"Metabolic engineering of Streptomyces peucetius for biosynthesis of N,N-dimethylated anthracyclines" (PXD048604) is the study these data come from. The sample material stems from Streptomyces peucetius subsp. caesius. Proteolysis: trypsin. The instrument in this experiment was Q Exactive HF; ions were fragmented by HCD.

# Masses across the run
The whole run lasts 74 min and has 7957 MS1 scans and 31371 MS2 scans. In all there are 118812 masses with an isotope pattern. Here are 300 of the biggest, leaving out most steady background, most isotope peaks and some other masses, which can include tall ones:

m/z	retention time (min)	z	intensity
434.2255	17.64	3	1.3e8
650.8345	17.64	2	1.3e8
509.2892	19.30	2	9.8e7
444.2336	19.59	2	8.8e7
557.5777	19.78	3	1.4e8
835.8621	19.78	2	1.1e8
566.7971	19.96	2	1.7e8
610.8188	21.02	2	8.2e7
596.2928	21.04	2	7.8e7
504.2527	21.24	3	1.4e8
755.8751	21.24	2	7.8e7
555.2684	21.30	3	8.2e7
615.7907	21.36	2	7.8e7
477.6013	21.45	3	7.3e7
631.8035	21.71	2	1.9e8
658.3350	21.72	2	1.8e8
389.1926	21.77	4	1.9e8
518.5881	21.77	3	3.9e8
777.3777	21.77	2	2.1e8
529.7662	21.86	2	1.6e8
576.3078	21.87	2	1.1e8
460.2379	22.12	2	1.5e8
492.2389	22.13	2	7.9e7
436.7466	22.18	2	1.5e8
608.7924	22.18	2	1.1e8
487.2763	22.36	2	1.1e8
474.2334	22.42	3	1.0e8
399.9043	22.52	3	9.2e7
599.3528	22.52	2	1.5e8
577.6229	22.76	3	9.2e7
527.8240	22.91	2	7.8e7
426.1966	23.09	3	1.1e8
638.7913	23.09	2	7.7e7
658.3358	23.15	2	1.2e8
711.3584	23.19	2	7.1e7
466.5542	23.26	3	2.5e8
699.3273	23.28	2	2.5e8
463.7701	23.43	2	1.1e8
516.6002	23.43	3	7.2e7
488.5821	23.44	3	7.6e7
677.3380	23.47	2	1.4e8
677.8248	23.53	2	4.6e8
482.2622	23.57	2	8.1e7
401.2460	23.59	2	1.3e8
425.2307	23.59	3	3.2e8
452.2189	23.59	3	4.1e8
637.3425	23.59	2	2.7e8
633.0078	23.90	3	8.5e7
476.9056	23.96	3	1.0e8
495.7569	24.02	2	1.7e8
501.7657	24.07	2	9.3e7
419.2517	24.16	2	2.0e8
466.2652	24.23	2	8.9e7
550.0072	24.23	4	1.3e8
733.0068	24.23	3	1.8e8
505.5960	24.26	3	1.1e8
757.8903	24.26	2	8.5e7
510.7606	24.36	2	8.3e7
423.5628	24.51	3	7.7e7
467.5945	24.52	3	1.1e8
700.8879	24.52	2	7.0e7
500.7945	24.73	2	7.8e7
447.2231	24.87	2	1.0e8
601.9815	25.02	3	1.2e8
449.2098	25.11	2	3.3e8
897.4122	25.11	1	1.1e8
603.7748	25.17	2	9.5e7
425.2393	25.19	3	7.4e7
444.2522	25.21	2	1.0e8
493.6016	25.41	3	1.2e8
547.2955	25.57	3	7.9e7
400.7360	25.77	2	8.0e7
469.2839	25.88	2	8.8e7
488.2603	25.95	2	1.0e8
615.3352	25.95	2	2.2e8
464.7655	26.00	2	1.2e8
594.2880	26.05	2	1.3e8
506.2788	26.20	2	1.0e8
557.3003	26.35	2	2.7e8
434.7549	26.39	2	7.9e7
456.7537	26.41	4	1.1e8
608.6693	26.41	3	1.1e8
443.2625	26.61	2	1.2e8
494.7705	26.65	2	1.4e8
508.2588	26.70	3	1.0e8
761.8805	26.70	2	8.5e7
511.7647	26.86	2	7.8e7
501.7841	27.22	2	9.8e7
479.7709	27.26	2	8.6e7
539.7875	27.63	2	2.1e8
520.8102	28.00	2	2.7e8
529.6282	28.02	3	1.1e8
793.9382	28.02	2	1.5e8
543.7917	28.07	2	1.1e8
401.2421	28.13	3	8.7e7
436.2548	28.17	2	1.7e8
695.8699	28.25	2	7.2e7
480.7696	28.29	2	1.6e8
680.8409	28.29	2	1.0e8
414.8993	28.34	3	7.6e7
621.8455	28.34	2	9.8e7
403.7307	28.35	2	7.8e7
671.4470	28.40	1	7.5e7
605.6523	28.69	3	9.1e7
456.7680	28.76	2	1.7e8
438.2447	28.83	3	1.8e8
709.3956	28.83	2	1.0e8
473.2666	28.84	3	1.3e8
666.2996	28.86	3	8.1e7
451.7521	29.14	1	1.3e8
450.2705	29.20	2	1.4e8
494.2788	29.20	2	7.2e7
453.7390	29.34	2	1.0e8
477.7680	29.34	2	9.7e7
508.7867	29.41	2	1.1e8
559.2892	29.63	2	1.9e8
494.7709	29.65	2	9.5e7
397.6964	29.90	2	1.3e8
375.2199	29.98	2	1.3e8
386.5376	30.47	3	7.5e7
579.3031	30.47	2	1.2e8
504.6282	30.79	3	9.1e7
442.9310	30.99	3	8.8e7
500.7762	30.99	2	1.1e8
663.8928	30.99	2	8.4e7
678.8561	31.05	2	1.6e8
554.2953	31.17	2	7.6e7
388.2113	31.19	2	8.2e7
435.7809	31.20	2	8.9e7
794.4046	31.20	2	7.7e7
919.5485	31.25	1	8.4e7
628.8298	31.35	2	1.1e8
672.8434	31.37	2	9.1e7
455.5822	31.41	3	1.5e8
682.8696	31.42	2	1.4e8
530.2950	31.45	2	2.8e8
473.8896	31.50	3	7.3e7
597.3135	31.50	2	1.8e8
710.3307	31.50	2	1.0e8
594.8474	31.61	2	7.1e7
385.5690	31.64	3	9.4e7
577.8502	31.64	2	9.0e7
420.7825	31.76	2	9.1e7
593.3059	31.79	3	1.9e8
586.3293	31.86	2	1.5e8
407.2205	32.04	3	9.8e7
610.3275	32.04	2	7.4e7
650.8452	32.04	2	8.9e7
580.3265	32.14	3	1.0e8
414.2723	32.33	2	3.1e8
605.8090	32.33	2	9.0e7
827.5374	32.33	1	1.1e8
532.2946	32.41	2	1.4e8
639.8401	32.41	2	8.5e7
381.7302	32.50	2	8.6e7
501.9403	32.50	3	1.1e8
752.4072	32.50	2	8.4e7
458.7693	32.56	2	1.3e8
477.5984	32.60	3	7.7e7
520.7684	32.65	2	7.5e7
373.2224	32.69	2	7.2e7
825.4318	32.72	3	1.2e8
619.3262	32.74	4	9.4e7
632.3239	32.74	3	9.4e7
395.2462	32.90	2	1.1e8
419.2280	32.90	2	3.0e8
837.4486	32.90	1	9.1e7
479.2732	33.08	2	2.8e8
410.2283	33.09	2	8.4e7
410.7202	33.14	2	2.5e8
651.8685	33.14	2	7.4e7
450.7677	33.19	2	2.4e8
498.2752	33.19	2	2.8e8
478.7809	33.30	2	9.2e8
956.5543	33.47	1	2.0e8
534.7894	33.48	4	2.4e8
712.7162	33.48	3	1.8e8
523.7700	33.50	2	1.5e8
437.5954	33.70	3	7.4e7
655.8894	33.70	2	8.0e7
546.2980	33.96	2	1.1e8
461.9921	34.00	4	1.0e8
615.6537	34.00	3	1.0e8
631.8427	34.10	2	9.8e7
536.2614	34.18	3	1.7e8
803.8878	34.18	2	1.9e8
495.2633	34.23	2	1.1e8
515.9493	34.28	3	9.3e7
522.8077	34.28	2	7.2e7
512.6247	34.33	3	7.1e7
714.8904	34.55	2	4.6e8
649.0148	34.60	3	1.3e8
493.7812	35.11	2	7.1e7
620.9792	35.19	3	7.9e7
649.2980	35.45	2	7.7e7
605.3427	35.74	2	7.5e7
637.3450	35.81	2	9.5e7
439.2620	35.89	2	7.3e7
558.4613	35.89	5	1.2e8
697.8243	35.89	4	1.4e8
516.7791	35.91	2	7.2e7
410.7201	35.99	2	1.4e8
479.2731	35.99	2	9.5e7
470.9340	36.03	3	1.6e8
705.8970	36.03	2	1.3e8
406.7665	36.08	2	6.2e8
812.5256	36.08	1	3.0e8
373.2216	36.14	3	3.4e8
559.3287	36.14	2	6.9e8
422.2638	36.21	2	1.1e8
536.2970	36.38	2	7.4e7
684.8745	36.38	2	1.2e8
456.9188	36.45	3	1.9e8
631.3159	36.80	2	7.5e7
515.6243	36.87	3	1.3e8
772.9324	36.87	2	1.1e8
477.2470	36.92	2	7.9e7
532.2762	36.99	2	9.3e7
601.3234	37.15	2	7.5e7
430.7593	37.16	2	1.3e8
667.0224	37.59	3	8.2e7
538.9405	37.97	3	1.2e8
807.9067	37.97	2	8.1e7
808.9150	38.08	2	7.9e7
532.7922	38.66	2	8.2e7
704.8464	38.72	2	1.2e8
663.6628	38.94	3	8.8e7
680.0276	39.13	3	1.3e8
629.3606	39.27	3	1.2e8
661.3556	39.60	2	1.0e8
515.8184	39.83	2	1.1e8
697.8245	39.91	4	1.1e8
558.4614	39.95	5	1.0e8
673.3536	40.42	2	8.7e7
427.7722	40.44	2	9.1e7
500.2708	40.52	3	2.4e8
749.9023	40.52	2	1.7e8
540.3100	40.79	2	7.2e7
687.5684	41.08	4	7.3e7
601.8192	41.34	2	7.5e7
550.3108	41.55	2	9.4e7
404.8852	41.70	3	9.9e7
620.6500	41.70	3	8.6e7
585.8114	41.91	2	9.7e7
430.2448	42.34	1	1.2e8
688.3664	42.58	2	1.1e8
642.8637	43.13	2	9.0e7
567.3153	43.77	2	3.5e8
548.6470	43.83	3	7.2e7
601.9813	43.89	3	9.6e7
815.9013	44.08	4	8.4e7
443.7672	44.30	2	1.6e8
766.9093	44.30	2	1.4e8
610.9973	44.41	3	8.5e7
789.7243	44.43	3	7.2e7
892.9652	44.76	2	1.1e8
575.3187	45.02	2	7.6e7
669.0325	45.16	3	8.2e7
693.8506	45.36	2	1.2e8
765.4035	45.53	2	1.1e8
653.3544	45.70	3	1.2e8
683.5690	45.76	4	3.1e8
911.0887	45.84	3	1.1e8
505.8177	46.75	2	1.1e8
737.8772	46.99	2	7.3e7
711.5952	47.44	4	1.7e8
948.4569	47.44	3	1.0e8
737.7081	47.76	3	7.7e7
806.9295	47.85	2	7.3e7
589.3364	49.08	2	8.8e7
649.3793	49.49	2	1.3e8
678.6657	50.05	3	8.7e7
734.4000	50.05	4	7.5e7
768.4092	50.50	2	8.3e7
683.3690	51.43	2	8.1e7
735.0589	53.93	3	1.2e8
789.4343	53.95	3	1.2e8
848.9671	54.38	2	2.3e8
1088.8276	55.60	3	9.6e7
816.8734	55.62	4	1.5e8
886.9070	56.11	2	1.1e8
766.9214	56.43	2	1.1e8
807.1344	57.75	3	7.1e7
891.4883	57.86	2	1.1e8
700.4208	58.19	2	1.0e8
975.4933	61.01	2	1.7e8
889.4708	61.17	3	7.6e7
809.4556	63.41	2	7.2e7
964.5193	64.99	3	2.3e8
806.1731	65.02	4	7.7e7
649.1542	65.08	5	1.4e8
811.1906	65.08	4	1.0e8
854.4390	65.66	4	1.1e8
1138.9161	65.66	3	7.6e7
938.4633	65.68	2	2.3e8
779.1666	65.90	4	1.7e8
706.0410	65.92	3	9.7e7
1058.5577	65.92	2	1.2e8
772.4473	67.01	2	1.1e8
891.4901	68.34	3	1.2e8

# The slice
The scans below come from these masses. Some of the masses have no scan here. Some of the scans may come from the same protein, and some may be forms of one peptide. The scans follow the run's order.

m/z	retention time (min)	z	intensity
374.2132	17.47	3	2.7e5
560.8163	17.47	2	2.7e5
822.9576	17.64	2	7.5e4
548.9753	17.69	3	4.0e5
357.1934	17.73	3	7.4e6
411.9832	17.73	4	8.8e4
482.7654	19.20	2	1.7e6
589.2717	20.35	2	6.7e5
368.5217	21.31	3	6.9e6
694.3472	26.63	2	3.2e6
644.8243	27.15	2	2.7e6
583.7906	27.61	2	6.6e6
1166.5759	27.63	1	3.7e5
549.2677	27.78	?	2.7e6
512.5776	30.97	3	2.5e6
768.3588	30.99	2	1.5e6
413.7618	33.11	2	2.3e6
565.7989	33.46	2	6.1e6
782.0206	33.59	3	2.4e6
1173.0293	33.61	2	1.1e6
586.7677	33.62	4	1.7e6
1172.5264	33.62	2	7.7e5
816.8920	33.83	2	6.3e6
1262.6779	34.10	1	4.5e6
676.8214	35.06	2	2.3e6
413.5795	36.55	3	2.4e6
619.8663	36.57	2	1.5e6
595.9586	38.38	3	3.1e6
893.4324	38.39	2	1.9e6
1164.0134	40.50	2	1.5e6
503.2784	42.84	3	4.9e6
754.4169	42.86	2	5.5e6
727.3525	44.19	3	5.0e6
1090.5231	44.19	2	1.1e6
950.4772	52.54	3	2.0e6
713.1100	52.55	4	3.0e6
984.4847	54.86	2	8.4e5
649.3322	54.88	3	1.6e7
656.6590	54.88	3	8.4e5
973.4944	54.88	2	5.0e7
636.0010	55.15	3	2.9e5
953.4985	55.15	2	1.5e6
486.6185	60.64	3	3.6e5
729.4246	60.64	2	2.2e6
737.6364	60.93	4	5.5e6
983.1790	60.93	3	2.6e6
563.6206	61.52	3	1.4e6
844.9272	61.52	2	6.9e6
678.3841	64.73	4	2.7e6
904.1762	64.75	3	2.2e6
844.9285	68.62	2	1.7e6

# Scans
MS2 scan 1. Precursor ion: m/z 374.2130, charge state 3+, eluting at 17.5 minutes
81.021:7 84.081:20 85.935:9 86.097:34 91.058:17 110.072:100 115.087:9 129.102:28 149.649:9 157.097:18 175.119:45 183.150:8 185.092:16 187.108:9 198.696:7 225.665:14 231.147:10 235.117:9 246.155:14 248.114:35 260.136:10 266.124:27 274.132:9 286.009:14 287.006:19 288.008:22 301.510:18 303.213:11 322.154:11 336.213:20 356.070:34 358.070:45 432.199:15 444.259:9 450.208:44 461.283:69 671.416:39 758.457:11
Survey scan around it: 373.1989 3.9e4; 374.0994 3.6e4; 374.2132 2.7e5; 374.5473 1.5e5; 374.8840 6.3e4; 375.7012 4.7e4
Possible peptides:
#1 GAHPSPLSAKR 99%
Protein: Uracil-DNA glycosylase (ung, A0ABY6I2F4)
Fragment ions:
84.08  imm(K-NH3)
86.10  imm(L/I)
110.07  imm(H)
157.10  internal PS-CO
175.12  y1
185.09  internal PS
231.15  y4++
235.12  internal HP
248.11  b3-H2O
266.12  b3
274.13  b6++
303.21  y2
336.21  y6++
432.20  b5-H2O
444.26  y4-NH3
450.21  b5
461.28  y4
671.42  y6
758.46  y7

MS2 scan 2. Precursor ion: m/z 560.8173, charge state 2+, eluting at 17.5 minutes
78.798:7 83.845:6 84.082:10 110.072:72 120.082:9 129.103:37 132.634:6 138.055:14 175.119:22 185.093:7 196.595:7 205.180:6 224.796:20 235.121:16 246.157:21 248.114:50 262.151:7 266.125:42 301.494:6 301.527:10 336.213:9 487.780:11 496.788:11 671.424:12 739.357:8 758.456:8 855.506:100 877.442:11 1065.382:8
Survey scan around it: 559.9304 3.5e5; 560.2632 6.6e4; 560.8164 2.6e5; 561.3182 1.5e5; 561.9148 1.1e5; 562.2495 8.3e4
Same neutral mass as scan 1, at another charge and at about the same time. The peaks in common include scan 1's b3, y1, y6, y6++ and y7.
Possible peptides:
#1 GAHPSPLSAKR 99%
Protein: Uracil-DNA glycosylase (ung, A0ABY6I2F4)
Fragment ions:
84.08  imm(K-NH3)
110.07  imm(H)
175.12  y1
185.09  internal PS
235.12  internal HP
248.11  b3-H2O
266.13  b3
336.21  y6++
487.78  y9-H2O++
496.79  y9++
671.42  y6
758.46  y7
855.51  y8

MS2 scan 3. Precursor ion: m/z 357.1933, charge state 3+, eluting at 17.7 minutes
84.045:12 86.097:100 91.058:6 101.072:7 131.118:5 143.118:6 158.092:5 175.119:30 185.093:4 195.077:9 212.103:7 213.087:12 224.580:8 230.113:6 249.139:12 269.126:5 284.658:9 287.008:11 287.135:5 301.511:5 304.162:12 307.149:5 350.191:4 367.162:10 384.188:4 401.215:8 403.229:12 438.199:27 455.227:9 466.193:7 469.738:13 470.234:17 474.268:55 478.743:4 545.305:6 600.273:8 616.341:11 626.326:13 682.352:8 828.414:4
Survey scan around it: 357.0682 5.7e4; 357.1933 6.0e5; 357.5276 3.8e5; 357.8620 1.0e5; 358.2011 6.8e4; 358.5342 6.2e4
Possible peptides: no reliable match

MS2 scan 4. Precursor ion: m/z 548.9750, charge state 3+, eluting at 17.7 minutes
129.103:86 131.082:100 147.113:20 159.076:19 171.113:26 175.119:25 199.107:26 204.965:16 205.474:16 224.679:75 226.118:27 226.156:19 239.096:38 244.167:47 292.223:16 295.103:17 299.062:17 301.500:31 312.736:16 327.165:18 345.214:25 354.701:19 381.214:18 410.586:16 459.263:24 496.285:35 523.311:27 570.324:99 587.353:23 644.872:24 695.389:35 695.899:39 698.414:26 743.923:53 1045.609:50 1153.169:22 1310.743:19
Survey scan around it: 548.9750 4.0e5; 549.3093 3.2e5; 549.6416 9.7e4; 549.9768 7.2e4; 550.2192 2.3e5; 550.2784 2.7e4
Possible peptides:
#1 SAPTDKPLHKPQTPK 99%
Protein: Acyl-CoA dehydrogenase family protein (OGH68_26905, A0ABY6ICJ5)
Fragment ions:
129.10  y1-H2O
131.08  a2
147.11  y1
159.08  b2
171.11  internal PT-CO
199.11  internal PT
226.12  internal PQ
226.16  y2-H2O
244.17  y2
327.17  internal PQT
345.21  y3
496.29  y13+++
523.31  y9++
570.32  y5
587.35  y10++
644.87  y11++
695.39  y12++
698.41  y6
743.92  y13++
1045.61  y9

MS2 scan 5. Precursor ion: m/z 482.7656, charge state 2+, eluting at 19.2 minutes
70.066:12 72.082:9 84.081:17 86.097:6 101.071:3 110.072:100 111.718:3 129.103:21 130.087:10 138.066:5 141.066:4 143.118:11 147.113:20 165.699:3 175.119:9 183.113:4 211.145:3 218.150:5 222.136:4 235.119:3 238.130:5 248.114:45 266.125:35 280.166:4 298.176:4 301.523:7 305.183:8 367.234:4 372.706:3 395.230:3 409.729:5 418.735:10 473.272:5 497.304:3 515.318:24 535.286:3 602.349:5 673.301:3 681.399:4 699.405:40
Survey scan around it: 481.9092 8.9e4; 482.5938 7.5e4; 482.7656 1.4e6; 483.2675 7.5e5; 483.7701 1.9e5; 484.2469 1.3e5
Relative to scan 1, the neutral mass is about 156.10 Da lighter. Shared peaks include that scan's b3. Shifted by that mass: scan 1's y2 to 147.11 (y1 here), y4 to 305.18 (y3 here), y6 to 515.32 (y5 here), y7 to 602.35 (y6 here).
Possible peptides:
#1 GAHPSPLSAK 99%
Protein: Uracil-DNA glycosylase (ung, A0ABY6I2F4)
Fragment ions:
70.07  imm(P)
84.08  imm(K-NH3)
86.10  imm(L/I)
101.07  a2
110.07  imm(H)
129.10  y1-H2O
130.09  y1-NH3
147.11  y1
211.15  internal PL
218.15  y2
235.12  internal HP
238.13  a3
248.11  b3-H2O
266.13  b3
280.17  internal SPL-H2O
298.18  internal SPL
305.18  y3
395.23  internal PSPL
409.73  y8-H2O++
418.74  y8++
497.30  y5-H2O
515.32  y5
602.35  y6
681.40  y7-H2O
699.41  y7

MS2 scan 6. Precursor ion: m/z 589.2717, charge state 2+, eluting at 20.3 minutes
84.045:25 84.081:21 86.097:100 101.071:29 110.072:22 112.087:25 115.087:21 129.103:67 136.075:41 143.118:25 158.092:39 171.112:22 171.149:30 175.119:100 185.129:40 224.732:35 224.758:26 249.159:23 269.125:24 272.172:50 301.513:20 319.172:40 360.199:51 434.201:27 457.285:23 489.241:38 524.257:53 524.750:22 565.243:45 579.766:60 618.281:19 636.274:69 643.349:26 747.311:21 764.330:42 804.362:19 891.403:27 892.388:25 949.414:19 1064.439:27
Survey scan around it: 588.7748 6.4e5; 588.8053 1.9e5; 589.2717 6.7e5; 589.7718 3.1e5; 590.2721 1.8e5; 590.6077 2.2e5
Possible peptides:
#1 LDGQQAMDGSR 99%
Fragment ions:
84.05  imm(Q-NH3)
86.10  imm(L/I)
101.07  imm(Q)
112.09  imm(R-NH3)
158.09  y1-NH3
175.12  y1
319.17  y3
434.20  y4
565.24  y5
636.27  y6
747.31  y7-NH3
764.33  y7
892.39  y8
949.41  y9
1064.44  y10

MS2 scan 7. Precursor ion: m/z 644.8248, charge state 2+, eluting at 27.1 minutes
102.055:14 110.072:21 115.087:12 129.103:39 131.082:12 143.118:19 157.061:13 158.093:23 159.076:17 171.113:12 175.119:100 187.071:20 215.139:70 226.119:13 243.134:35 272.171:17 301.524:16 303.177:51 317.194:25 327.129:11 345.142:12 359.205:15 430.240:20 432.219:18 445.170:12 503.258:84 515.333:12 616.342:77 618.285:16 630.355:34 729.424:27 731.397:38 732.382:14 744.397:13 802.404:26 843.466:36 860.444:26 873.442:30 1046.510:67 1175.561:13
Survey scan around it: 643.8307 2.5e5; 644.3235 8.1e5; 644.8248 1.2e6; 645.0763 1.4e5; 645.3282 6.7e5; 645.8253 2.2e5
Possible peptides:
#1 IEGEETSLASPR 99%
Fragment ions:
102.06  imm(E)
131.08  internal AS-CO
158.09  y1-NH3
159.08  internal AS
175.12  y1
187.07  internal EG
215.14  a2
243.13  b2
272.17  y2
359.21  y3
430.24  y4
630.36  y6
731.40  y7
860.44  y8
1046.51  y10
1175.56  y11

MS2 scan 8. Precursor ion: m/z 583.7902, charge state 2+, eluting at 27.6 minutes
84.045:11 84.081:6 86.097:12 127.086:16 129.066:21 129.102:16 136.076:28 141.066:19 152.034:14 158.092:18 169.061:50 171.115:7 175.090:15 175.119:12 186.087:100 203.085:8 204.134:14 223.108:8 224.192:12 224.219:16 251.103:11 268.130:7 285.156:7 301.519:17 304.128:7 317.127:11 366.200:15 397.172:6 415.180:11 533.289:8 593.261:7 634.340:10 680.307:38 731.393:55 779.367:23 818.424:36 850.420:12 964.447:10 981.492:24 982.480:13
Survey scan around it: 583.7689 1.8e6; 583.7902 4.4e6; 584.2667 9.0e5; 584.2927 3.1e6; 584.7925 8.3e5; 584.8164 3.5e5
Possible peptides:
#1 GQYSPTSELGK 99%
Fragment ions:
84.05  imm(E-H2O)
84.08  imm(K-NH3)
86.10  imm(L/I)
129.10  y1-H2O
136.08  imm(Y)
158.09  a2
169.06  b2-NH3
171.12  internal LG
186.09  b2
204.13  y2
223.11  internal YS-CO
251.10  internal YS
366.20  y7++
415.18  internal PTSE
533.29  y5
634.34  y6
731.39  y7
818.42  y8
981.49  y9

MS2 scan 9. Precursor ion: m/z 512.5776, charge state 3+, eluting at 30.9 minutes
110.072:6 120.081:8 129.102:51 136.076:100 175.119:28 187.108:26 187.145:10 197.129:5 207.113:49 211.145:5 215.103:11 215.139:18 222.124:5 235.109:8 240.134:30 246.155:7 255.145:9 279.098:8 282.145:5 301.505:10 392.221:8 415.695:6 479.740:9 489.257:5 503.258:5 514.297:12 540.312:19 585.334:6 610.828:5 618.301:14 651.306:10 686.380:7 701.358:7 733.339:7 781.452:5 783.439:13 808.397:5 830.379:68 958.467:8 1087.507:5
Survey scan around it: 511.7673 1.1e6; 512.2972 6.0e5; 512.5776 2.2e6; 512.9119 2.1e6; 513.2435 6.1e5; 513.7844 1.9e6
Possible peptides:
#1 AYDVEKPDEQWR 99%
Protein: peptide-methionine (R)-S-oxide reductase (msrB, A0ABY6IHJ4)
Fragment ions:
136.08  imm(Y)
175.12  y1
187.11  internal DV-CO
207.11  a2
215.10  internal DV
235.11  b2
279.10  internal YD
415.70  y6++
479.74  y7++
489.26  y3
618.30  y4
651.31  y10++
733.34  y5
830.38  y6
958.47  y7
1087.51  y8

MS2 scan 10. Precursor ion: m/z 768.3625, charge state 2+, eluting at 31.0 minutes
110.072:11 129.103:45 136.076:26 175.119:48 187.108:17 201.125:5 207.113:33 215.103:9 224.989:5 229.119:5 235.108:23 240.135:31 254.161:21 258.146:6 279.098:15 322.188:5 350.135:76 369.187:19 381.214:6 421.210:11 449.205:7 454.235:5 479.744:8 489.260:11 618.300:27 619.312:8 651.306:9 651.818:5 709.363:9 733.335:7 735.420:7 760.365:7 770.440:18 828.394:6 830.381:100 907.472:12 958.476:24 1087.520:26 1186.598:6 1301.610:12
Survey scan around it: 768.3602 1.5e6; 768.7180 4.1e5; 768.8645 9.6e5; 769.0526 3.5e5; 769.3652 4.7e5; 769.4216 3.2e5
The same neutral mass as scan 9, at another charge and at about the same time. Recurring here: that scan's y3, y4, y5, y6, y7, y7++, y8 and y10++.
Possible peptides:
#1 AYDVEKPDEQWR 99%
Protein: peptide-methionine (R)-S-oxide reductase (msrB, A0ABY6IHJ4)
Fragment ions:
136.08  imm(Y)
175.12  y1
187.11  internal DV-CO
201.13  internal VE-CO
207.11  a2
215.10  internal DV
229.12  internal VE
235.11  b2
240.14  internal EK-H2O
258.15  internal EK
279.10  internal YD
350.14  b3
421.21  a4
449.21  b4
479.74  y7++
489.26  y3
618.30  y4
651.31  y10++
733.34  y5
830.38  y6
958.48  y7
1087.52  y8
1186.60  y9
1301.61  y10

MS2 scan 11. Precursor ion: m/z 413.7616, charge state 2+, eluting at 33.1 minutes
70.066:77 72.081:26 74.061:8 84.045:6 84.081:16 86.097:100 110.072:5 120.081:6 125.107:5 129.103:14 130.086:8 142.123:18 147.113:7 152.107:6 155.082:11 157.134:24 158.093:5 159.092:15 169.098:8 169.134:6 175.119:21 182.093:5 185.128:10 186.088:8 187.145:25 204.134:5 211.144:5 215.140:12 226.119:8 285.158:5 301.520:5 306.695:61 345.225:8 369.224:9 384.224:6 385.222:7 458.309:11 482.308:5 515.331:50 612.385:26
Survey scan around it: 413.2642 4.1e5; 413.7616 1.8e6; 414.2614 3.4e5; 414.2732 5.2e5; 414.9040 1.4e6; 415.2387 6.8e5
Possible peptides:
#1 LTPGAVLR 99%
Protein: Protein kinase family protein (OGH68_18570, A0ABY6I8F3)
Fragment ions:
70.07  imm(P)
72.08  imm(V)
74.06  imm(T)
86.10  imm(L/I)
155.08  internal PG
158.09  y1-NH3
175.12  y1
187.15  a2
215.14  b2
226.12  internal PGA
306.70  y6++
458.31  y4
515.33  y5
612.39  y6

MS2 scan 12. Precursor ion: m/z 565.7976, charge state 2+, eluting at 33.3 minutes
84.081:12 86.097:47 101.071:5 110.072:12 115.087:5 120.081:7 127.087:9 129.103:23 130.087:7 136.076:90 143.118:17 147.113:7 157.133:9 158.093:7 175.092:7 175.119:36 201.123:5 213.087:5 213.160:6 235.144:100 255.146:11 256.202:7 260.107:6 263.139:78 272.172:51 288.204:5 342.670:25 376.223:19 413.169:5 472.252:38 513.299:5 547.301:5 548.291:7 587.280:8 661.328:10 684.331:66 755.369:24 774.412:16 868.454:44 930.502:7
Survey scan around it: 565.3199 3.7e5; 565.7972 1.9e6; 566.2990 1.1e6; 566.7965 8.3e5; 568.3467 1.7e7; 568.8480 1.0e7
Possible peptides:
#1 YVLAPDAEPR 99%
Protein: mannose-6-phosphate isomerase (manA, A0ABY6I613)
Fragment ions:
86.10  imm(L/I)
136.08  imm(Y)
158.09  y1-NH3
175.12  y1
213.09  internal PD
213.16  internal VL
235.14  a2
255.15  y2-NH3
263.14  b2
272.17  y2
342.67  y6++
376.22  b3
413.17  internal PDAE
472.25  y4
587.28  y5
684.33  y6
755.37  y7
868.45  y8

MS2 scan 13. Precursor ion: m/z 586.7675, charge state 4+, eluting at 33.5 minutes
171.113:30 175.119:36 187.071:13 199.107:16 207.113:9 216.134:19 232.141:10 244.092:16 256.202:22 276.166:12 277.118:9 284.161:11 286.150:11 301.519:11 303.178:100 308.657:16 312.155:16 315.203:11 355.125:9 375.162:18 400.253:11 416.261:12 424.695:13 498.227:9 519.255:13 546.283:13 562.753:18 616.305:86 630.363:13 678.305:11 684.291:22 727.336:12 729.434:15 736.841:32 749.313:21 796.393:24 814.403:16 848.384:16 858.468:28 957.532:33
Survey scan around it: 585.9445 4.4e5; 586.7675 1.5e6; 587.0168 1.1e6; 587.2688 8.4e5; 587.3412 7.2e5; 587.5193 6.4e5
Possible peptides:
#1 C[Carbamidomethyl]GSHLGHVFEGEGYPTPTDQR 99%
Protein: peptide-methionine (R)-S-oxide reductase (msrB, A0ABY6IHJ4)
Fragment ions:
171.11  internal LG
175.12  y1
187.07  internal EG
199.11  internal PT
244.09  internal DQ
277.12  internal FE
286.15  y2-NH3
303.18  y2
308.66  y5++
375.16  b7++
424.70  b8++
498.23  b9++
519.26  y4
562.75  b10++
616.31  y5
684.29  b13++
749.31  b7
796.39  y7-H2O
814.40  y7
848.38  b8

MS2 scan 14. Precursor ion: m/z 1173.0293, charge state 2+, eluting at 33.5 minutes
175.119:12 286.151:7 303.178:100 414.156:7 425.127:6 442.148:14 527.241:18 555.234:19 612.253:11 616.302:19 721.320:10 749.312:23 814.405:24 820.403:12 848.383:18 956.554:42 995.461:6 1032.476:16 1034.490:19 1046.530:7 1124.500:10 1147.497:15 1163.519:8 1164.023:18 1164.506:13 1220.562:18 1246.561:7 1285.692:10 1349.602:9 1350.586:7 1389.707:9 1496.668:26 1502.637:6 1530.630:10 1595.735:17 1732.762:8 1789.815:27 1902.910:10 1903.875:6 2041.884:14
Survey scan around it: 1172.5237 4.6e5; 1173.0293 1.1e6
Possible peptides:
#1 C[Carbamidomethyl]GSHLGHVFEGEGYPTPTDQR selected as M+1 99%
Protein: peptide-methionine (R)-S-oxide reductase (msrB, A0ABY6IHJ4)
Fragment ions:
175.12  y1
286.15  y2-NH3
303.18  y2
414.16  a4
442.15  b4
527.24  a5
555.23  b5
612.25  b6
616.30  y5
721.32  a7
749.31  b7
814.41  y7
848.38  b8
995.46  b9
1034.49  y9
1124.50  b10
1163.52  y10
1164.02  prec-NH3++
1220.56  y11
1349.60  y12
1496.67  y13
1530.63  b14
1595.74  y14
1732.76  y15
1789.82  y16
1902.91  y17
2041.88  b19

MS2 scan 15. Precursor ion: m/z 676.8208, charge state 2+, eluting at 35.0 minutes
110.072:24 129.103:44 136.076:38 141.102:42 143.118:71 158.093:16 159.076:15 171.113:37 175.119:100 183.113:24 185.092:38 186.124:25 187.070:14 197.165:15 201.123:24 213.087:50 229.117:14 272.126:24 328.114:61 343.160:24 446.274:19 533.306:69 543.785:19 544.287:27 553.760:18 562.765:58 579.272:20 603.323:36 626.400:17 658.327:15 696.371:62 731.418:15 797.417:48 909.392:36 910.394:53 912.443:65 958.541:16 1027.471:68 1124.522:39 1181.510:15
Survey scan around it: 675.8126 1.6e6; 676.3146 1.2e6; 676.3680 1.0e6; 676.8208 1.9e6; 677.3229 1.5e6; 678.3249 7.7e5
Possible peptides:
#1 LDPDDTYSSALR 99%
Fragment ions:
136.08  imm(Y)
158.09  y1-NH3
159.08  internal SA
175.12  y1
185.09  internal DP-CO
201.12  a2
213.09  internal DP
229.12  b2
328.11  internal DPD
446.27  y4
533.31  y5
553.76  y10-H2O++
562.77  y10++
696.37  y6
797.42  y7
912.44  y8
1027.47  y9
1124.52  y10

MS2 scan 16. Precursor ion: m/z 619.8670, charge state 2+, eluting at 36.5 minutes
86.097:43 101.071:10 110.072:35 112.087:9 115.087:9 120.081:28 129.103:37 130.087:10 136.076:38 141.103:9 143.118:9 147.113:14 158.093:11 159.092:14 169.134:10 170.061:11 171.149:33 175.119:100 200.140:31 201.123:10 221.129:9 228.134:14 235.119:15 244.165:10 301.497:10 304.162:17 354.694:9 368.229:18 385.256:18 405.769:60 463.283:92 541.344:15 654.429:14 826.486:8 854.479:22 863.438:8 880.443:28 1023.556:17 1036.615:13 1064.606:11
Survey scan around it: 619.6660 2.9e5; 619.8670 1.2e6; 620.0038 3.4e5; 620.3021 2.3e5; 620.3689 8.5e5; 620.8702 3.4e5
Possible peptides:
#1 VVDDRLGVPLR 99%
Fragment ions:
86.10  imm(L/I)
112.09  imm(R-NH3)
158.09  y1-NH3
171.15  a2
175.12  y1
368.23  y3-NH3
385.26  y3
405.77  y7++
463.28  y8++
541.34  y5
654.43  y6
854.48  b8
1023.56  y9-NH3
1036.62  a10
1064.61  b10

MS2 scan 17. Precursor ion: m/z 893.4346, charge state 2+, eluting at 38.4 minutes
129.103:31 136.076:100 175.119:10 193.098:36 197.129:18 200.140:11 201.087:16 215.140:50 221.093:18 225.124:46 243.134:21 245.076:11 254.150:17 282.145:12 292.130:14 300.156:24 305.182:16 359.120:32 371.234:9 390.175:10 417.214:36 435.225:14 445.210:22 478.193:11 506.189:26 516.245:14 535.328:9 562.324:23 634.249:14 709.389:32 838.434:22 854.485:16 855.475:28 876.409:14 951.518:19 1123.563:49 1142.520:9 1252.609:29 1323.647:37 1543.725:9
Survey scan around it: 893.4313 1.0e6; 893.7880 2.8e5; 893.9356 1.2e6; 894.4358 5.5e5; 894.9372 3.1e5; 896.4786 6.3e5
Possible peptides:
#1 ELGYAEGDIEFK[Carbamidomethyl]ETK 50%
#2 ELGYAEGDIEFKE[Carbamidomethyl]TK 10%
The doubt is over which residue is modified.
Fragment ions (first sequence):
129.10  y1-H2O
136.08  imm(Y)
193.10  internal GY-CO
201.09  internal AE
215.14  a2
221.09  internal GY
225.12  b2-H2O
243.13  b2
282.15  b3-H2O
292.13  internal GYA
300.16  b3
445.21  b4-H2O
516.25  b5-H2O
562.32  y4
709.39  y5
838.43  y6
951.52  y7
1123.56  y9
1252.61  y10
1323.65  y11
1543.73  y13

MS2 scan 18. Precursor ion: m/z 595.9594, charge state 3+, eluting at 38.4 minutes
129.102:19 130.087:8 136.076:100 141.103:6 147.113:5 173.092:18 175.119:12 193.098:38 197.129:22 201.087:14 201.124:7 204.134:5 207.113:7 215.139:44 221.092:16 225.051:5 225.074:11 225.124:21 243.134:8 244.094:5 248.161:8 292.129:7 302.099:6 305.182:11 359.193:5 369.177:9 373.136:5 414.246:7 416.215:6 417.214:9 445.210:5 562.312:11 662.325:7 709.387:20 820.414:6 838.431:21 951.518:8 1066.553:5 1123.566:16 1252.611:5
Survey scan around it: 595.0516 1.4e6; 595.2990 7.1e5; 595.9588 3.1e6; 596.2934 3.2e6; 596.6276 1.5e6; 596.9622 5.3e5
Possible peptides:
#1 ELGYAEGDIEFK[Carbamidomethyl]ETK 60%
#2 ELGYAEGDIEFKE[Carbamidomethyl]TK 15%
The doubt is over which residue is modified.
Fragment ions (first sequence):
129.10  y1-H2O
130.09  y1-NH3
136.08  imm(Y)
147.11  y1
173.09  internal AE-CO
193.10  internal GY-CO
201.09  internal AE
215.14  a2
221.09  internal GY
225.12  b2-H2O
243.13  b2
248.16  y2
292.13  internal GYA
302.10  internal EGD
359.19  y3-H2O
373.14  internal AEGD
416.22  internal K[Carbamidomethyl]ET
445.21  b4-H2O
662.33  y11++
709.39  y5
820.41  y6-H2O
838.43  y6
951.52  y7
1123.57  y9
1252.61  y10

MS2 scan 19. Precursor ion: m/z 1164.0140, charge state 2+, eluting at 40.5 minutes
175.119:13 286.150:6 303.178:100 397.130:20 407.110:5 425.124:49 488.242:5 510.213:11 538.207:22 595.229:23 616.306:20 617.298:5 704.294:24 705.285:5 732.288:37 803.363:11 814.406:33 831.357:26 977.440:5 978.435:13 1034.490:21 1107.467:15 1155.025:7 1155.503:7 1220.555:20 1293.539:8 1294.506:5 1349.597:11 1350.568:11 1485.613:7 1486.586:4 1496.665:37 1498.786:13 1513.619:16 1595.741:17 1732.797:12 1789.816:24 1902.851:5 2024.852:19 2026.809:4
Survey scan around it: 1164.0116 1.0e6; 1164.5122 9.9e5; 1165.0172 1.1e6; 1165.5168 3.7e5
Compared with scan 13, the neutral mass is about 17.03 Da lighter. Shared peaks include that scan's y1, y2, y5 and y7. Moved by the same mass: scan 13's b7 to 732.29, b8 to 831.36.
Possible peptides:
#1 C[Pyro-carbamidomethyl]GSHLGHVFEGEGYPTPTDQR 70%
Protein: peptide-methionine (R)-S-oxide reductase (msrB, A0ABY6IHJ4), if the peptide is right
Fragment ions:
175.12  y1
286.15  y2-NH3
303.18  y2
397.13  a4
407.11  b4-H2O
425.12  b4
510.21  a5
538.21  b5
595.23  b6
616.31  y5
704.29  a7
732.29  b7
803.36  a8
814.41  y7
831.36  b8
1034.49  y9
1107.47  b10
1155.50  prec-NH3++
1220.56  y11
1293.54  b12
1349.60  y12
1485.61  a14
1496.67  y13
1513.62  b14
1595.74  y14
1732.80  y15
1789.82  y16
2024.85  b19

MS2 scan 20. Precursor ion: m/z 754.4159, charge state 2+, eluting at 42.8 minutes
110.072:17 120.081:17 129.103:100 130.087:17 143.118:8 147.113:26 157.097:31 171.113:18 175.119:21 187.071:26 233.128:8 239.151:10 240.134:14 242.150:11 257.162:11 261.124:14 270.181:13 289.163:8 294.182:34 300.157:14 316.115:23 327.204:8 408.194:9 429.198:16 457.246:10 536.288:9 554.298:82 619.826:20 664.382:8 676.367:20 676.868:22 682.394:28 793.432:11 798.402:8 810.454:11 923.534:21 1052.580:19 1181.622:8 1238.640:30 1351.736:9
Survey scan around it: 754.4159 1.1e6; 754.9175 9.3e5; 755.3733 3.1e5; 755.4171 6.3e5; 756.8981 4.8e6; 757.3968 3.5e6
Possible peptides:
#1 GVLGEELQKPYFK 99%
Protein: Uracil-DNA glycosylase (ung, A0ABY6I2F4)
Fragment ions:
120.08  imm(F)
129.10  a2
130.09  y1-NH3
143.12  internal LG-CO
147.11  y1
157.10  b2
171.11  internal LG
187.07  internal GE
233.13  internal PY-CO
242.15  internal LQ
257.16  internal QK
261.12  internal PY
270.18  b3
294.18  y2
300.16  internal LGE
316.12  internal GEE
327.20  b4
408.19  internal PYF
429.20  internal LGEE
457.25  y3
536.29  y4-H2O
554.30  y4
619.83  y10++
676.37  y11++
676.87  y11++ isotope
682.39  y5
793.43  y6-NH3
810.45  y6
923.53  y7
1052.58  y8
1181.62  y9
1238.64  y10
1351.74  y11

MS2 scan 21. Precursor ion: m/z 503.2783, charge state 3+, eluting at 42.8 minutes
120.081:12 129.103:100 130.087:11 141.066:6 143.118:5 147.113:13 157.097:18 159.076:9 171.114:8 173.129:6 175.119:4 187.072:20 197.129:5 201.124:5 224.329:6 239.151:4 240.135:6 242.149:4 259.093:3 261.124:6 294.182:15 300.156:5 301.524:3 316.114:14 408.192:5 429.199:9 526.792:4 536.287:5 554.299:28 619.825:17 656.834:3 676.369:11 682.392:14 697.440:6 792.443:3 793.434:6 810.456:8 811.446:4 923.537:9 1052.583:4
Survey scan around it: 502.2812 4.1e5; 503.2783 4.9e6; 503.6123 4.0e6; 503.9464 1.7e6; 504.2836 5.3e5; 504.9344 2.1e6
The same neutral mass as scan 20, at another charge and at about the same time. Recurring here: scan 20's y2, y4, y5, y6, y7, y8, y10++ and y11++.
Possible peptides:
#1 GVLGEELQKPYFK 99%
Protein: Uracil-DNA glycosylase (ung, A0ABY6I2F4)
Fragment ions:
120.08  imm(F)
129.10  a2
130.09  y1-NH3
143.12  internal LG-CO
147.11  y1
157.10  b2
159.08  internal GE-CO
171.11  internal LG
187.07  internal GE
242.15  internal LQ
259.09  internal EE
261.12  internal PY
294.18  y2
300.16  internal LGE
316.11  internal GEE
408.19  internal PYF
429.20  internal LGEE
526.79  y8++
536.29  y4-H2O
554.30  y4
619.83  y10++
676.37  y11++
682.39  y5
793.43  y6-NH3
810.46  y6
923.54  y7
1052.58  y8

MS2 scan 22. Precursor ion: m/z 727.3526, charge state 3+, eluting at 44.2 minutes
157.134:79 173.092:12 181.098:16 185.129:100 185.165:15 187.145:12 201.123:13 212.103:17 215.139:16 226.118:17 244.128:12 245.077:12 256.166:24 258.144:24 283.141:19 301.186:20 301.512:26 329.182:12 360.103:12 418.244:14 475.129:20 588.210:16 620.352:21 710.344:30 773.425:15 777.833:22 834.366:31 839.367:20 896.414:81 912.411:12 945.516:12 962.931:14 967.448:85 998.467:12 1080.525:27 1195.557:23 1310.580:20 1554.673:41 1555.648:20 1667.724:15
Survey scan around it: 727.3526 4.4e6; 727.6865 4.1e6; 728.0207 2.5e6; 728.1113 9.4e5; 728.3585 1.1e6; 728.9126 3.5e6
Possible peptides:
#1 LAATGVLDEDDIAGEYERDK 99%
Fragment ions:
157.13  a2
173.09  internal AT
185.13  b2
244.13  y2-H2O
245.08  internal DE
256.17  b3
258.14  internal TGV
329.18  internal ATGV
360.10  internal DED
418.24  y3
475.13  internal DEDD
710.34  y5
777.83  y13++
834.37  y14++
896.41  y7
912.41  y16++
962.93  y17++
967.45  y8
998.47  y18++
1080.53  y9
1195.56  y10
1310.58  y11
1554.67  y13
1667.72  y14

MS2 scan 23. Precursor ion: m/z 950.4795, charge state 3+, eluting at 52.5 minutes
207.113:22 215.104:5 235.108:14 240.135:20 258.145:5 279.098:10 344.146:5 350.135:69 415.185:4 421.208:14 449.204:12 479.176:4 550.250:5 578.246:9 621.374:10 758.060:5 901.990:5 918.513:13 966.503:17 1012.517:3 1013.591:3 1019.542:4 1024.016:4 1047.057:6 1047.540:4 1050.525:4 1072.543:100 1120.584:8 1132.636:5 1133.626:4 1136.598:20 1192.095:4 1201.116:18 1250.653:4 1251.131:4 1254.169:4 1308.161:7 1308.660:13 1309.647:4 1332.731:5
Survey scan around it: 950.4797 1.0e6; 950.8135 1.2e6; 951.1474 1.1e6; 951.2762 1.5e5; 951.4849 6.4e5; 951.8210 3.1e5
Compared with scan 9, the neutral mass is about 1313.71 Da heavier. Shared peaks include that scan's b2. Moved by the same mass, divided by the ion's charge: that scan's y6++ to 1072.54 (y18++ here), y7++ to 1136.60 (y19++ here), y10++ to 1308.16 (y22++ here).
Possible peptides:
#1 AYDVEKPDEQWRAELTPAEYAVLR 99%
Protein: peptide-methionine (R)-S-oxide reductase (msrB, A0ABY6IHJ4)
Fragment ions:
207.11  a2
215.10  internal DV
235.11  b2
240.14  internal EK-H2O
258.15  internal EK
279.10  internal YD
344.15  internal DVE
350.14  b3
421.21  a4
449.20  b4
550.25  a5
578.25  b5
621.37  y5
901.99  y15++
918.51  y8
966.50  y16++
1019.54  y9
1024.02  y17++
1072.54  y18++
1132.64  y10
1136.60  y19++
1192.10  y20-H2O++
1201.12  y20++
1250.65  y21++
1308.16  y22++
1308.66  y22++ isotope
1332.73  y12

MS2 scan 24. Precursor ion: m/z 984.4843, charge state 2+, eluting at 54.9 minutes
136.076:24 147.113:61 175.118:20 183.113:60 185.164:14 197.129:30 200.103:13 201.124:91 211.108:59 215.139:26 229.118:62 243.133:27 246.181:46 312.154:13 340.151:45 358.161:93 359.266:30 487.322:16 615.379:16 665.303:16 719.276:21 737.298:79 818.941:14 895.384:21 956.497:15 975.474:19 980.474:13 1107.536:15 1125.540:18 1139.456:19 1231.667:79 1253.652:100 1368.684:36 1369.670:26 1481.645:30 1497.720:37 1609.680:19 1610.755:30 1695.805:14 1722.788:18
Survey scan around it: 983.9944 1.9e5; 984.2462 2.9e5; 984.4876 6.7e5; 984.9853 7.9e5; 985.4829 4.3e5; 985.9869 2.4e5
Possible peptides:
#1 EVEIEDPYENLGAQLVK and a sodium ion in place of a proton (+21.982 Da), position not fixed by the fragments 90%
Fragment ions:
136.08  imm(Y)
147.11  y1
200.10  internal AQ
201.12  a2
211.11  b2-H2O
215.14  internal EI-CO
229.12  b2
243.13  internal EI
246.18  y2
340.15  b3-H2O
358.16  b3
359.27  y3
487.32  y4
615.38  y6
737.30  b6
975.47  prec-H2O++
1231.67  y11
1368.68  y12
1481.65  b13
1497.72  y13
1722.79  b15

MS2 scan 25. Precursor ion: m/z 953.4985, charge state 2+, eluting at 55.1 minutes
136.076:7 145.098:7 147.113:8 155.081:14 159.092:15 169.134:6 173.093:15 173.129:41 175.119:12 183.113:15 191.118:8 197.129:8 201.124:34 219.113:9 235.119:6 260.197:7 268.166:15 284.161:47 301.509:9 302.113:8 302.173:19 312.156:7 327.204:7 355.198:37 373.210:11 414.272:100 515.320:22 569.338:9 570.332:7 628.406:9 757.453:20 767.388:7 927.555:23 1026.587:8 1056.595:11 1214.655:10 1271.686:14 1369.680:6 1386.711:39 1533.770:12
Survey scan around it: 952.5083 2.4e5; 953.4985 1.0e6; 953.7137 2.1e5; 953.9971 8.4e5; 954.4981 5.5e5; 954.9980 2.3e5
Possible peptides:
#1 SLTAFN[Deamidated]GGTEGIELTPGLK 99%
Fragment ions:
145.10  internal TA-CO
147.11  y1
155.08  internal PG
173.09  internal TA
173.13  a2
183.11  b2-H2O
191.12  internal AF-CO
201.12  b2
219.11  internal AF
260.20  y2
268.17  internal PGL
284.16  b3-H2O
302.17  b3
355.20  b4-H2O
373.21  b4
414.27  y4
515.32  y5
628.41  y6
757.45  y7
767.39  y15++
927.56  y9
1056.60  y10
1214.66  y12
1271.69  y13
1369.68  y14-NH3
1386.71  y14
1533.77  y15

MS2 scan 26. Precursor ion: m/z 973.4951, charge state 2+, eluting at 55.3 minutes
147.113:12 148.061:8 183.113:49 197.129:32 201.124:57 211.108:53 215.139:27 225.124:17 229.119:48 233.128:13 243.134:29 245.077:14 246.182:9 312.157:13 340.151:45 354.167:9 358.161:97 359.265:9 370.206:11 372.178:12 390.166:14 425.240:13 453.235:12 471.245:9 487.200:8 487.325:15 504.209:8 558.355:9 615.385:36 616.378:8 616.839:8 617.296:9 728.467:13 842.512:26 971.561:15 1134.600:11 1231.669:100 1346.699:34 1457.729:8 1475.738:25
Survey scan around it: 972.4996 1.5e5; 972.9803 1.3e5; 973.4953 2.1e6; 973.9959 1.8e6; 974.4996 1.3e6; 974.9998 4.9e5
Against scan 24, the neutral mass is about 21.98 Da lighter. Recurring here: scan 24's b2, b3, y1, y2, y3, y4, y6 and y11. Moved by the same mass: that scan's y12 to 1346.70, y13 to 1475.74.
Possible peptides:
#1 EVEIEDPYENLGAQLVK 99%
Fragment ions:
147.11  y1
201.12  a2
211.11  b2-H2O
215.14  internal EI-CO
225.12  internal EI-H2O
229.12  b2
243.13  internal EI
245.08  internal ED
246.18  y2
340.15  b3-H2O
354.17  internal EIE-H2O
358.16  b3
359.27  y3
370.21  internal LGAQ
372.18  internal EIE
390.17  internal PYE
453.24  b4-H2O
471.25  b4
487.33  y4
504.21  internal PYEN
558.36  y5
615.39  y6
617.30  internal PYENL
728.47  y7
842.51  y8
971.56  y9
1231.67  y11
1346.70  y12
1457.73  y13-H2O
1475.74  y13

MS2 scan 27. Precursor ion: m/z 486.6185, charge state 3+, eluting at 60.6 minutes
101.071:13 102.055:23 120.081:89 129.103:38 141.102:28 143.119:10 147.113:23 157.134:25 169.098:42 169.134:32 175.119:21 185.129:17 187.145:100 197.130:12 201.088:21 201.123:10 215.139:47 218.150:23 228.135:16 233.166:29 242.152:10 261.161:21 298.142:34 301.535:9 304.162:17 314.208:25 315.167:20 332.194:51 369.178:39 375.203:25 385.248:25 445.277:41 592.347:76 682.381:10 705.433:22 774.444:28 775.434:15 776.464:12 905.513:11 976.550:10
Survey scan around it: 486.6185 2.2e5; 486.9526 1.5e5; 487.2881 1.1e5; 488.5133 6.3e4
Possible peptides:
#1 TLVAPAEAIFLNAK 99%
Fragment ions:
102.06  imm(E)
120.08  imm(F)
129.10  y1-H2O
141.10  internal AP-CO
147.11  y1
157.13  internal AI-CO
169.10  internal AP
185.13  internal AI
187.15  a2
197.13  b2-H2O
201.09  internal AE
201.12  y2-NH3
215.14  b2
218.15  y2
228.14  internal LN
233.17  internal IF-CO
261.16  internal IF
298.14  internal PAE
314.21  b3
315.17  y3-NH3
332.19  y3
369.18  internal APAE
375.20  internal FLN
385.25  b4
445.28  y4
592.35  y5
682.38  b7
705.43  y6
776.46  y7
905.51  y8
976.55  y9

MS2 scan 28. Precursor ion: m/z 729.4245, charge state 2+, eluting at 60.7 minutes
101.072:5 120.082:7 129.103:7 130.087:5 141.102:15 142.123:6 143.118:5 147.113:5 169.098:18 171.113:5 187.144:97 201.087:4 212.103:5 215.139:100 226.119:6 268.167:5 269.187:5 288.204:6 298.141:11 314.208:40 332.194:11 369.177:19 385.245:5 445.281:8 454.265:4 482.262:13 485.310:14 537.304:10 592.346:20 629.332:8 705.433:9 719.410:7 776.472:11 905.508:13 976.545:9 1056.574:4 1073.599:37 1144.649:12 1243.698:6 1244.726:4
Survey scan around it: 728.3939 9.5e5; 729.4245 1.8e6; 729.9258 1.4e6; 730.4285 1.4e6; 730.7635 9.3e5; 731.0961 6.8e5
The same neutral mass as scan 27, at another charge and at about the same time. Recurring here: that scan's y1, y3, y4, y5, y6, y7, y8 and y9.
Possible peptides:
#1 TLVAPAEAIFLNAK 99%
Fragment ions:
120.08  imm(F)
129.10  y1-H2O
130.09  y1-NH3
141.10  internal AP-CO
143.12  internal VA-CO
147.11  y1
169.10  internal AP
171.11  internal VA
187.14  a2
201.09  internal AE
215.14  b2
268.17  internal VAP
298.14  internal PAE
314.21  b3
332.19  y3
369.18  internal APAE
385.25  b4
445.28  y4
482.26  internal PAEAI
537.30  y10++
592.35  y5
629.33  internal PAEAIF
705.43  y6
776.47  y7
905.51  y8
976.55  y9
1056.57  y10-NH3
1073.60  y10
1144.65  y11
1243.70  y12

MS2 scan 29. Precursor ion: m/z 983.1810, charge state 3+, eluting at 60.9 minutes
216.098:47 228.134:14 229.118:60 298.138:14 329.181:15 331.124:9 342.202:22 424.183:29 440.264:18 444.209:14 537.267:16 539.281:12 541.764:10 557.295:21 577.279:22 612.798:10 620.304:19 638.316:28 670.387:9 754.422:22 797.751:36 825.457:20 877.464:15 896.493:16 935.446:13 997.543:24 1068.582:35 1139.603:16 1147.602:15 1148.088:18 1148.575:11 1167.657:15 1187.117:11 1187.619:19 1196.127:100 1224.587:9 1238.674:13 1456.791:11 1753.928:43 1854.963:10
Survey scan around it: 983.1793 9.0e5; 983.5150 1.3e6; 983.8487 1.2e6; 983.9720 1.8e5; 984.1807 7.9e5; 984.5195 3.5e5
Possible peptides:
#1 DLINTPPNDLTPEAFAAVATAAGKEHGVK 99%
Fragment ions:
216.10  internal NT
228.13  internal IN
229.12  b2
298.14  internal PEA
329.18  internal INT
342.20  b3
424.18  internal PPND
440.26  y4
444.21  internal NDLT
537.27  internal PPNDL
539.28  b5-H2O
557.30  b5
638.32  internal PPNDLT
754.42  y7
825.46  y8
877.46  y18++
896.49  y9
997.54  y10
1068.58  y11
1147.60  y23++
1167.66  y12
1187.12  y24-H2O++
1187.62  y24-NH3++
1196.13  y24++
1238.67  y13
1456.79  y15
1753.93  y18
1854.96  y19

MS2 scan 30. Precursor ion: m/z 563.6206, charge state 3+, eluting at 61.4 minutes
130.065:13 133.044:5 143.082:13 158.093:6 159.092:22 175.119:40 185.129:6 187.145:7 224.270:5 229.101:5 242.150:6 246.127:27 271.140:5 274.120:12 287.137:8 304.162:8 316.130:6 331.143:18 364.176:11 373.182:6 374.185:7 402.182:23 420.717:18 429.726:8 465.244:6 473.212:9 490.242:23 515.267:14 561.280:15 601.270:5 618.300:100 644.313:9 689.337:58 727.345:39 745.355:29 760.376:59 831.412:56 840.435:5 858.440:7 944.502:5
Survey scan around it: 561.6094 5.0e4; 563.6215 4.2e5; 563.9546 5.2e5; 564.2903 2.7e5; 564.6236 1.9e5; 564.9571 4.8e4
Possible peptides:
#1 C[Carbamidomethyl]LGALETLAAAGAWER 99%
Fragment ions:
133.04  a1
143.08  internal AA
158.09  y1-NH3
159.09  imm(W)
175.12  y1
185.13  internal AL
242.15  internal LGA
246.13  a2
271.14  internal AAAG
274.12  b2
287.14  y2-NH3
304.16  y2
316.13  internal WE
331.14  b3
374.19  a4
402.18  b4
473.21  y3-NH3
490.24  y3
515.27  b5
561.28  y4
601.27  y5-NH3
618.30  y5
644.31  b6
689.34  y6
727.35  b7-H2O
745.36  b7
760.38  y7
831.41  y8
840.44  b8-H2O
858.44  b8
944.50  y9

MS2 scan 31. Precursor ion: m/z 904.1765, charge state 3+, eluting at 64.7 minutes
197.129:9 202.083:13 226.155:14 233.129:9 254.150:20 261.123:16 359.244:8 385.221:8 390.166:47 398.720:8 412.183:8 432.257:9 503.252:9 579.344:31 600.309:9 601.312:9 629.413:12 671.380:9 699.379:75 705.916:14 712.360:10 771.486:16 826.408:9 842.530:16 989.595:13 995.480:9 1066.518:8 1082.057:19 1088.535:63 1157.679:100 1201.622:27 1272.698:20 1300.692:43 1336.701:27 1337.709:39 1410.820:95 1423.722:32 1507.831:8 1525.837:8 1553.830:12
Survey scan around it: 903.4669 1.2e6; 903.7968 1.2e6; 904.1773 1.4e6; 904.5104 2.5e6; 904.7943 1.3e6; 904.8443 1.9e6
Possible peptides:
#1 RLDSAGVPYEIVPGVPAFAAAAAALKR 90%
Fragment ions:
197.13  internal VP
233.13  internal PY-CO
254.15  internal GVP
261.12  internal PY
385.22  b3
390.17  internal PYE
398.72  b8++
503.25  internal PYEI
579.34  y12++
600.31  b6
601.31  b11++
629.41  y6
671.38  a7
699.38  b7
705.92  y15++
771.49  y8
842.53  y9
989.60  y10
1088.54  b10
1157.68  y12
1201.62  b11
1272.70  a12
1300.69  b12
1410.82  y15
1525.84  a15
1553.83  b15

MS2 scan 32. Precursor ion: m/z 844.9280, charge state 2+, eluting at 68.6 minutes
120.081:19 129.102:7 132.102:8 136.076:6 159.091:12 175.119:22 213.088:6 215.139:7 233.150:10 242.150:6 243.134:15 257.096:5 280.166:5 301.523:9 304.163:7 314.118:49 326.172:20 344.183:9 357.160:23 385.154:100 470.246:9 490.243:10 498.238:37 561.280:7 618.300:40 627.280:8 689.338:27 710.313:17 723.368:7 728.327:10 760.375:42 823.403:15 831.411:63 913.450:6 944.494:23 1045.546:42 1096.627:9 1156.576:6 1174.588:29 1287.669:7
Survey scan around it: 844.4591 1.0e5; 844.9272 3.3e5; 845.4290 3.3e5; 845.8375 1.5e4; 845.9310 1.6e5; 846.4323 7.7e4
Same neutral mass as scan 30, in a different charge state, but 7 min later. Shared peaks include that scan's y2, y3, y4, y5, y6, y7, y8 and y9.
Possible peptides:
#1 C[Carbamidomethyl]LGALETLAAAGAWER 99%
Fragment ions:
159.09  imm(W)
175.12  y1
215.14  internal TL
242.15  internal LGA
243.13  internal LE
304.16  y2
326.17  internal LET-H2O
344.18  internal LET
490.24  y3
561.28  y4
618.30  y5
689.34  y6
760.38  y7
831.41  y8
944.49  y9
1045.55  y10
1156.58  y11-H2O
1174.59  y11
1287.67  y12

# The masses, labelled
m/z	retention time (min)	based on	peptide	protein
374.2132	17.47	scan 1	GAHPSPLSAKR	ung
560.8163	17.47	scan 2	GAHPSPLSAKR	ung
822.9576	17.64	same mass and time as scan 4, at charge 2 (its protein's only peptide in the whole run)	SAPTDKPLHKPQTPK	Acyl-CoA dehydrogenase family protein (A0ABY6ICJ5) (rests on one peptide)
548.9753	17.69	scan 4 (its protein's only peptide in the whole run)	SAPTDKPLHKPQTPK	Acyl-CoA dehydrogenase family protein (A0ABY6ICJ5) (rests on one peptide)
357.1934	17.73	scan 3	unlabelled	-
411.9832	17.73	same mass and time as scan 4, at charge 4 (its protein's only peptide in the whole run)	SAPTDKPLHKPQTPK	Acyl-CoA dehydrogenase family protein (A0ABY6ICJ5) (rests on one peptide)
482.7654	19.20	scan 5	GAHPSPLSAK	ung
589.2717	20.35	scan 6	LDGQQAMDGSR	-
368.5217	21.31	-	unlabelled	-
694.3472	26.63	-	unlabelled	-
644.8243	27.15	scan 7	IEGEETSLASPR	-
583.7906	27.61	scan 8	GQYSPTSELGK	-
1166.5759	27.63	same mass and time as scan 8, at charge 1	GQYSPTSELGK	-
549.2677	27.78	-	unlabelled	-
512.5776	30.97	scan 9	AYDVEKPDEQWR	msrB
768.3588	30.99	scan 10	AYDVEKPDEQWR	msrB
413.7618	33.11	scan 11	LTPGAVLR	Protein kinase family protein (A0ABY6I8F3)
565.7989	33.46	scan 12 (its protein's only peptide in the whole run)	YVLAPDAEPR	manA (rests on one peptide)
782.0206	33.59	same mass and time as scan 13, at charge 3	C[Carbamidomethyl]GSHLGHVFEGEGYPTPTDQR	msrB
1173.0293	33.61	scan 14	C[Carbamidomethyl]GSHLGHVFEGEGYPTPTDQR selected as M+1	msrB
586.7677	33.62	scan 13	C[Carbamidomethyl]GSHLGHVFEGEGYPTPTDQR	msrB
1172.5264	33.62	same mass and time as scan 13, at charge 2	C[Carbamidomethyl]GSHLGHVFEGEGYPTPTDQR	msrB
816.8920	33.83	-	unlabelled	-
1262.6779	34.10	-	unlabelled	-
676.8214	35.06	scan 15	LDPDDTYSSALR	-
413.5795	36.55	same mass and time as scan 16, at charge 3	VVDDRLGVPLR	-
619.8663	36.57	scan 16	VVDDRLGVPLR	-
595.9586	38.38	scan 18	ELGYAEGDIEFK[Carbamidomethyl]ETK (uncertain)	-
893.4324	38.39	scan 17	ELGYAEGDIEFK[Carbamidomethyl]ETK (uncertain)	-
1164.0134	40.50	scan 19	C[Pyro-carbamidomethyl]GSHLGHVFEGEGYPTPTDQR (uncertain)	msrB, if the peptide is right
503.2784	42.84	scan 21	GVLGEELQKPYFK	ung
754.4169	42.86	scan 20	GVLGEELQKPYFK	ung
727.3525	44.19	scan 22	LAATGVLDEDDIAGEYERDK	-
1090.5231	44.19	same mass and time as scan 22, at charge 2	LAATGVLDEDDIAGEYERDK	-
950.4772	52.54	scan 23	AYDVEKPDEQWRAELTPAEYAVLR	msrB
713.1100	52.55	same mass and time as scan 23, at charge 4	AYDVEKPDEQWRAELTPAEYAVLR	msrB
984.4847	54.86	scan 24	EVEIEDPYENLGAQLVK with a sodium ion in place of a proton (+21.982 Da); the site is not settled	-
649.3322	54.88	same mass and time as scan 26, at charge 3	EVEIEDPYENLGAQLVK	-
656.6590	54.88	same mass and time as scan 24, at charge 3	EVEIEDPYENLGAQLVK, carrying a sodium ion in place of a proton (+21.982 Da) at an undetermined site	-
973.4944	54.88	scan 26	EVEIEDPYENLGAQLVK	-
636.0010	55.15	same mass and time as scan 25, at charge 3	SLTAFN[Deamidated]GGTEGIELTPGLK	-
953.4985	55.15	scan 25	SLTAFN[Deamidated]GGTEGIELTPGLK	-
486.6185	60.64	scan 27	TLVAPAEAIFLNAK	-
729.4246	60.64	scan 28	TLVAPAEAIFLNAK	-
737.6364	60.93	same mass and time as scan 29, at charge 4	DLINTPPNDLTPEAFAAVATAAGKEHGVK	-
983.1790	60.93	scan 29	DLINTPPNDLTPEAFAAVATAAGKEHGVK	-
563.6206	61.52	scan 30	C[Carbamidomethyl]LGALETLAAAGAWER	-
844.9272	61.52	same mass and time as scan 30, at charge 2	C[Carbamidomethyl]LGALETLAAAGAWER	-
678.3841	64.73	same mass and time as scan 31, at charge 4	RLDSAGVPYEIVPGVPAFAAAAAALKR	-
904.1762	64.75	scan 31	RLDSAGVPYEIVPGVPAFAAAAAALKR	-
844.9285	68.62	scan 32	C[Carbamidomethyl]LGALETLAAAGAWER	-

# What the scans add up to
- Scans 1, 2, 5, 20 and 21: 3 peptides of Uracil-DNA glycosylase (ung, A0ABY6I2F4). These scans cover residues 13-25 and 187-197 of its 227 residues.
- Scans 9, 10, 13, 14 and 23: 3 peptides of peptide-methionine (R)-S-oxide reductase (msrB, A0ABY6IHJ4). These scans cover residues 2-25 and 100-120 of its 135 residues. Scan 19 may belong here too.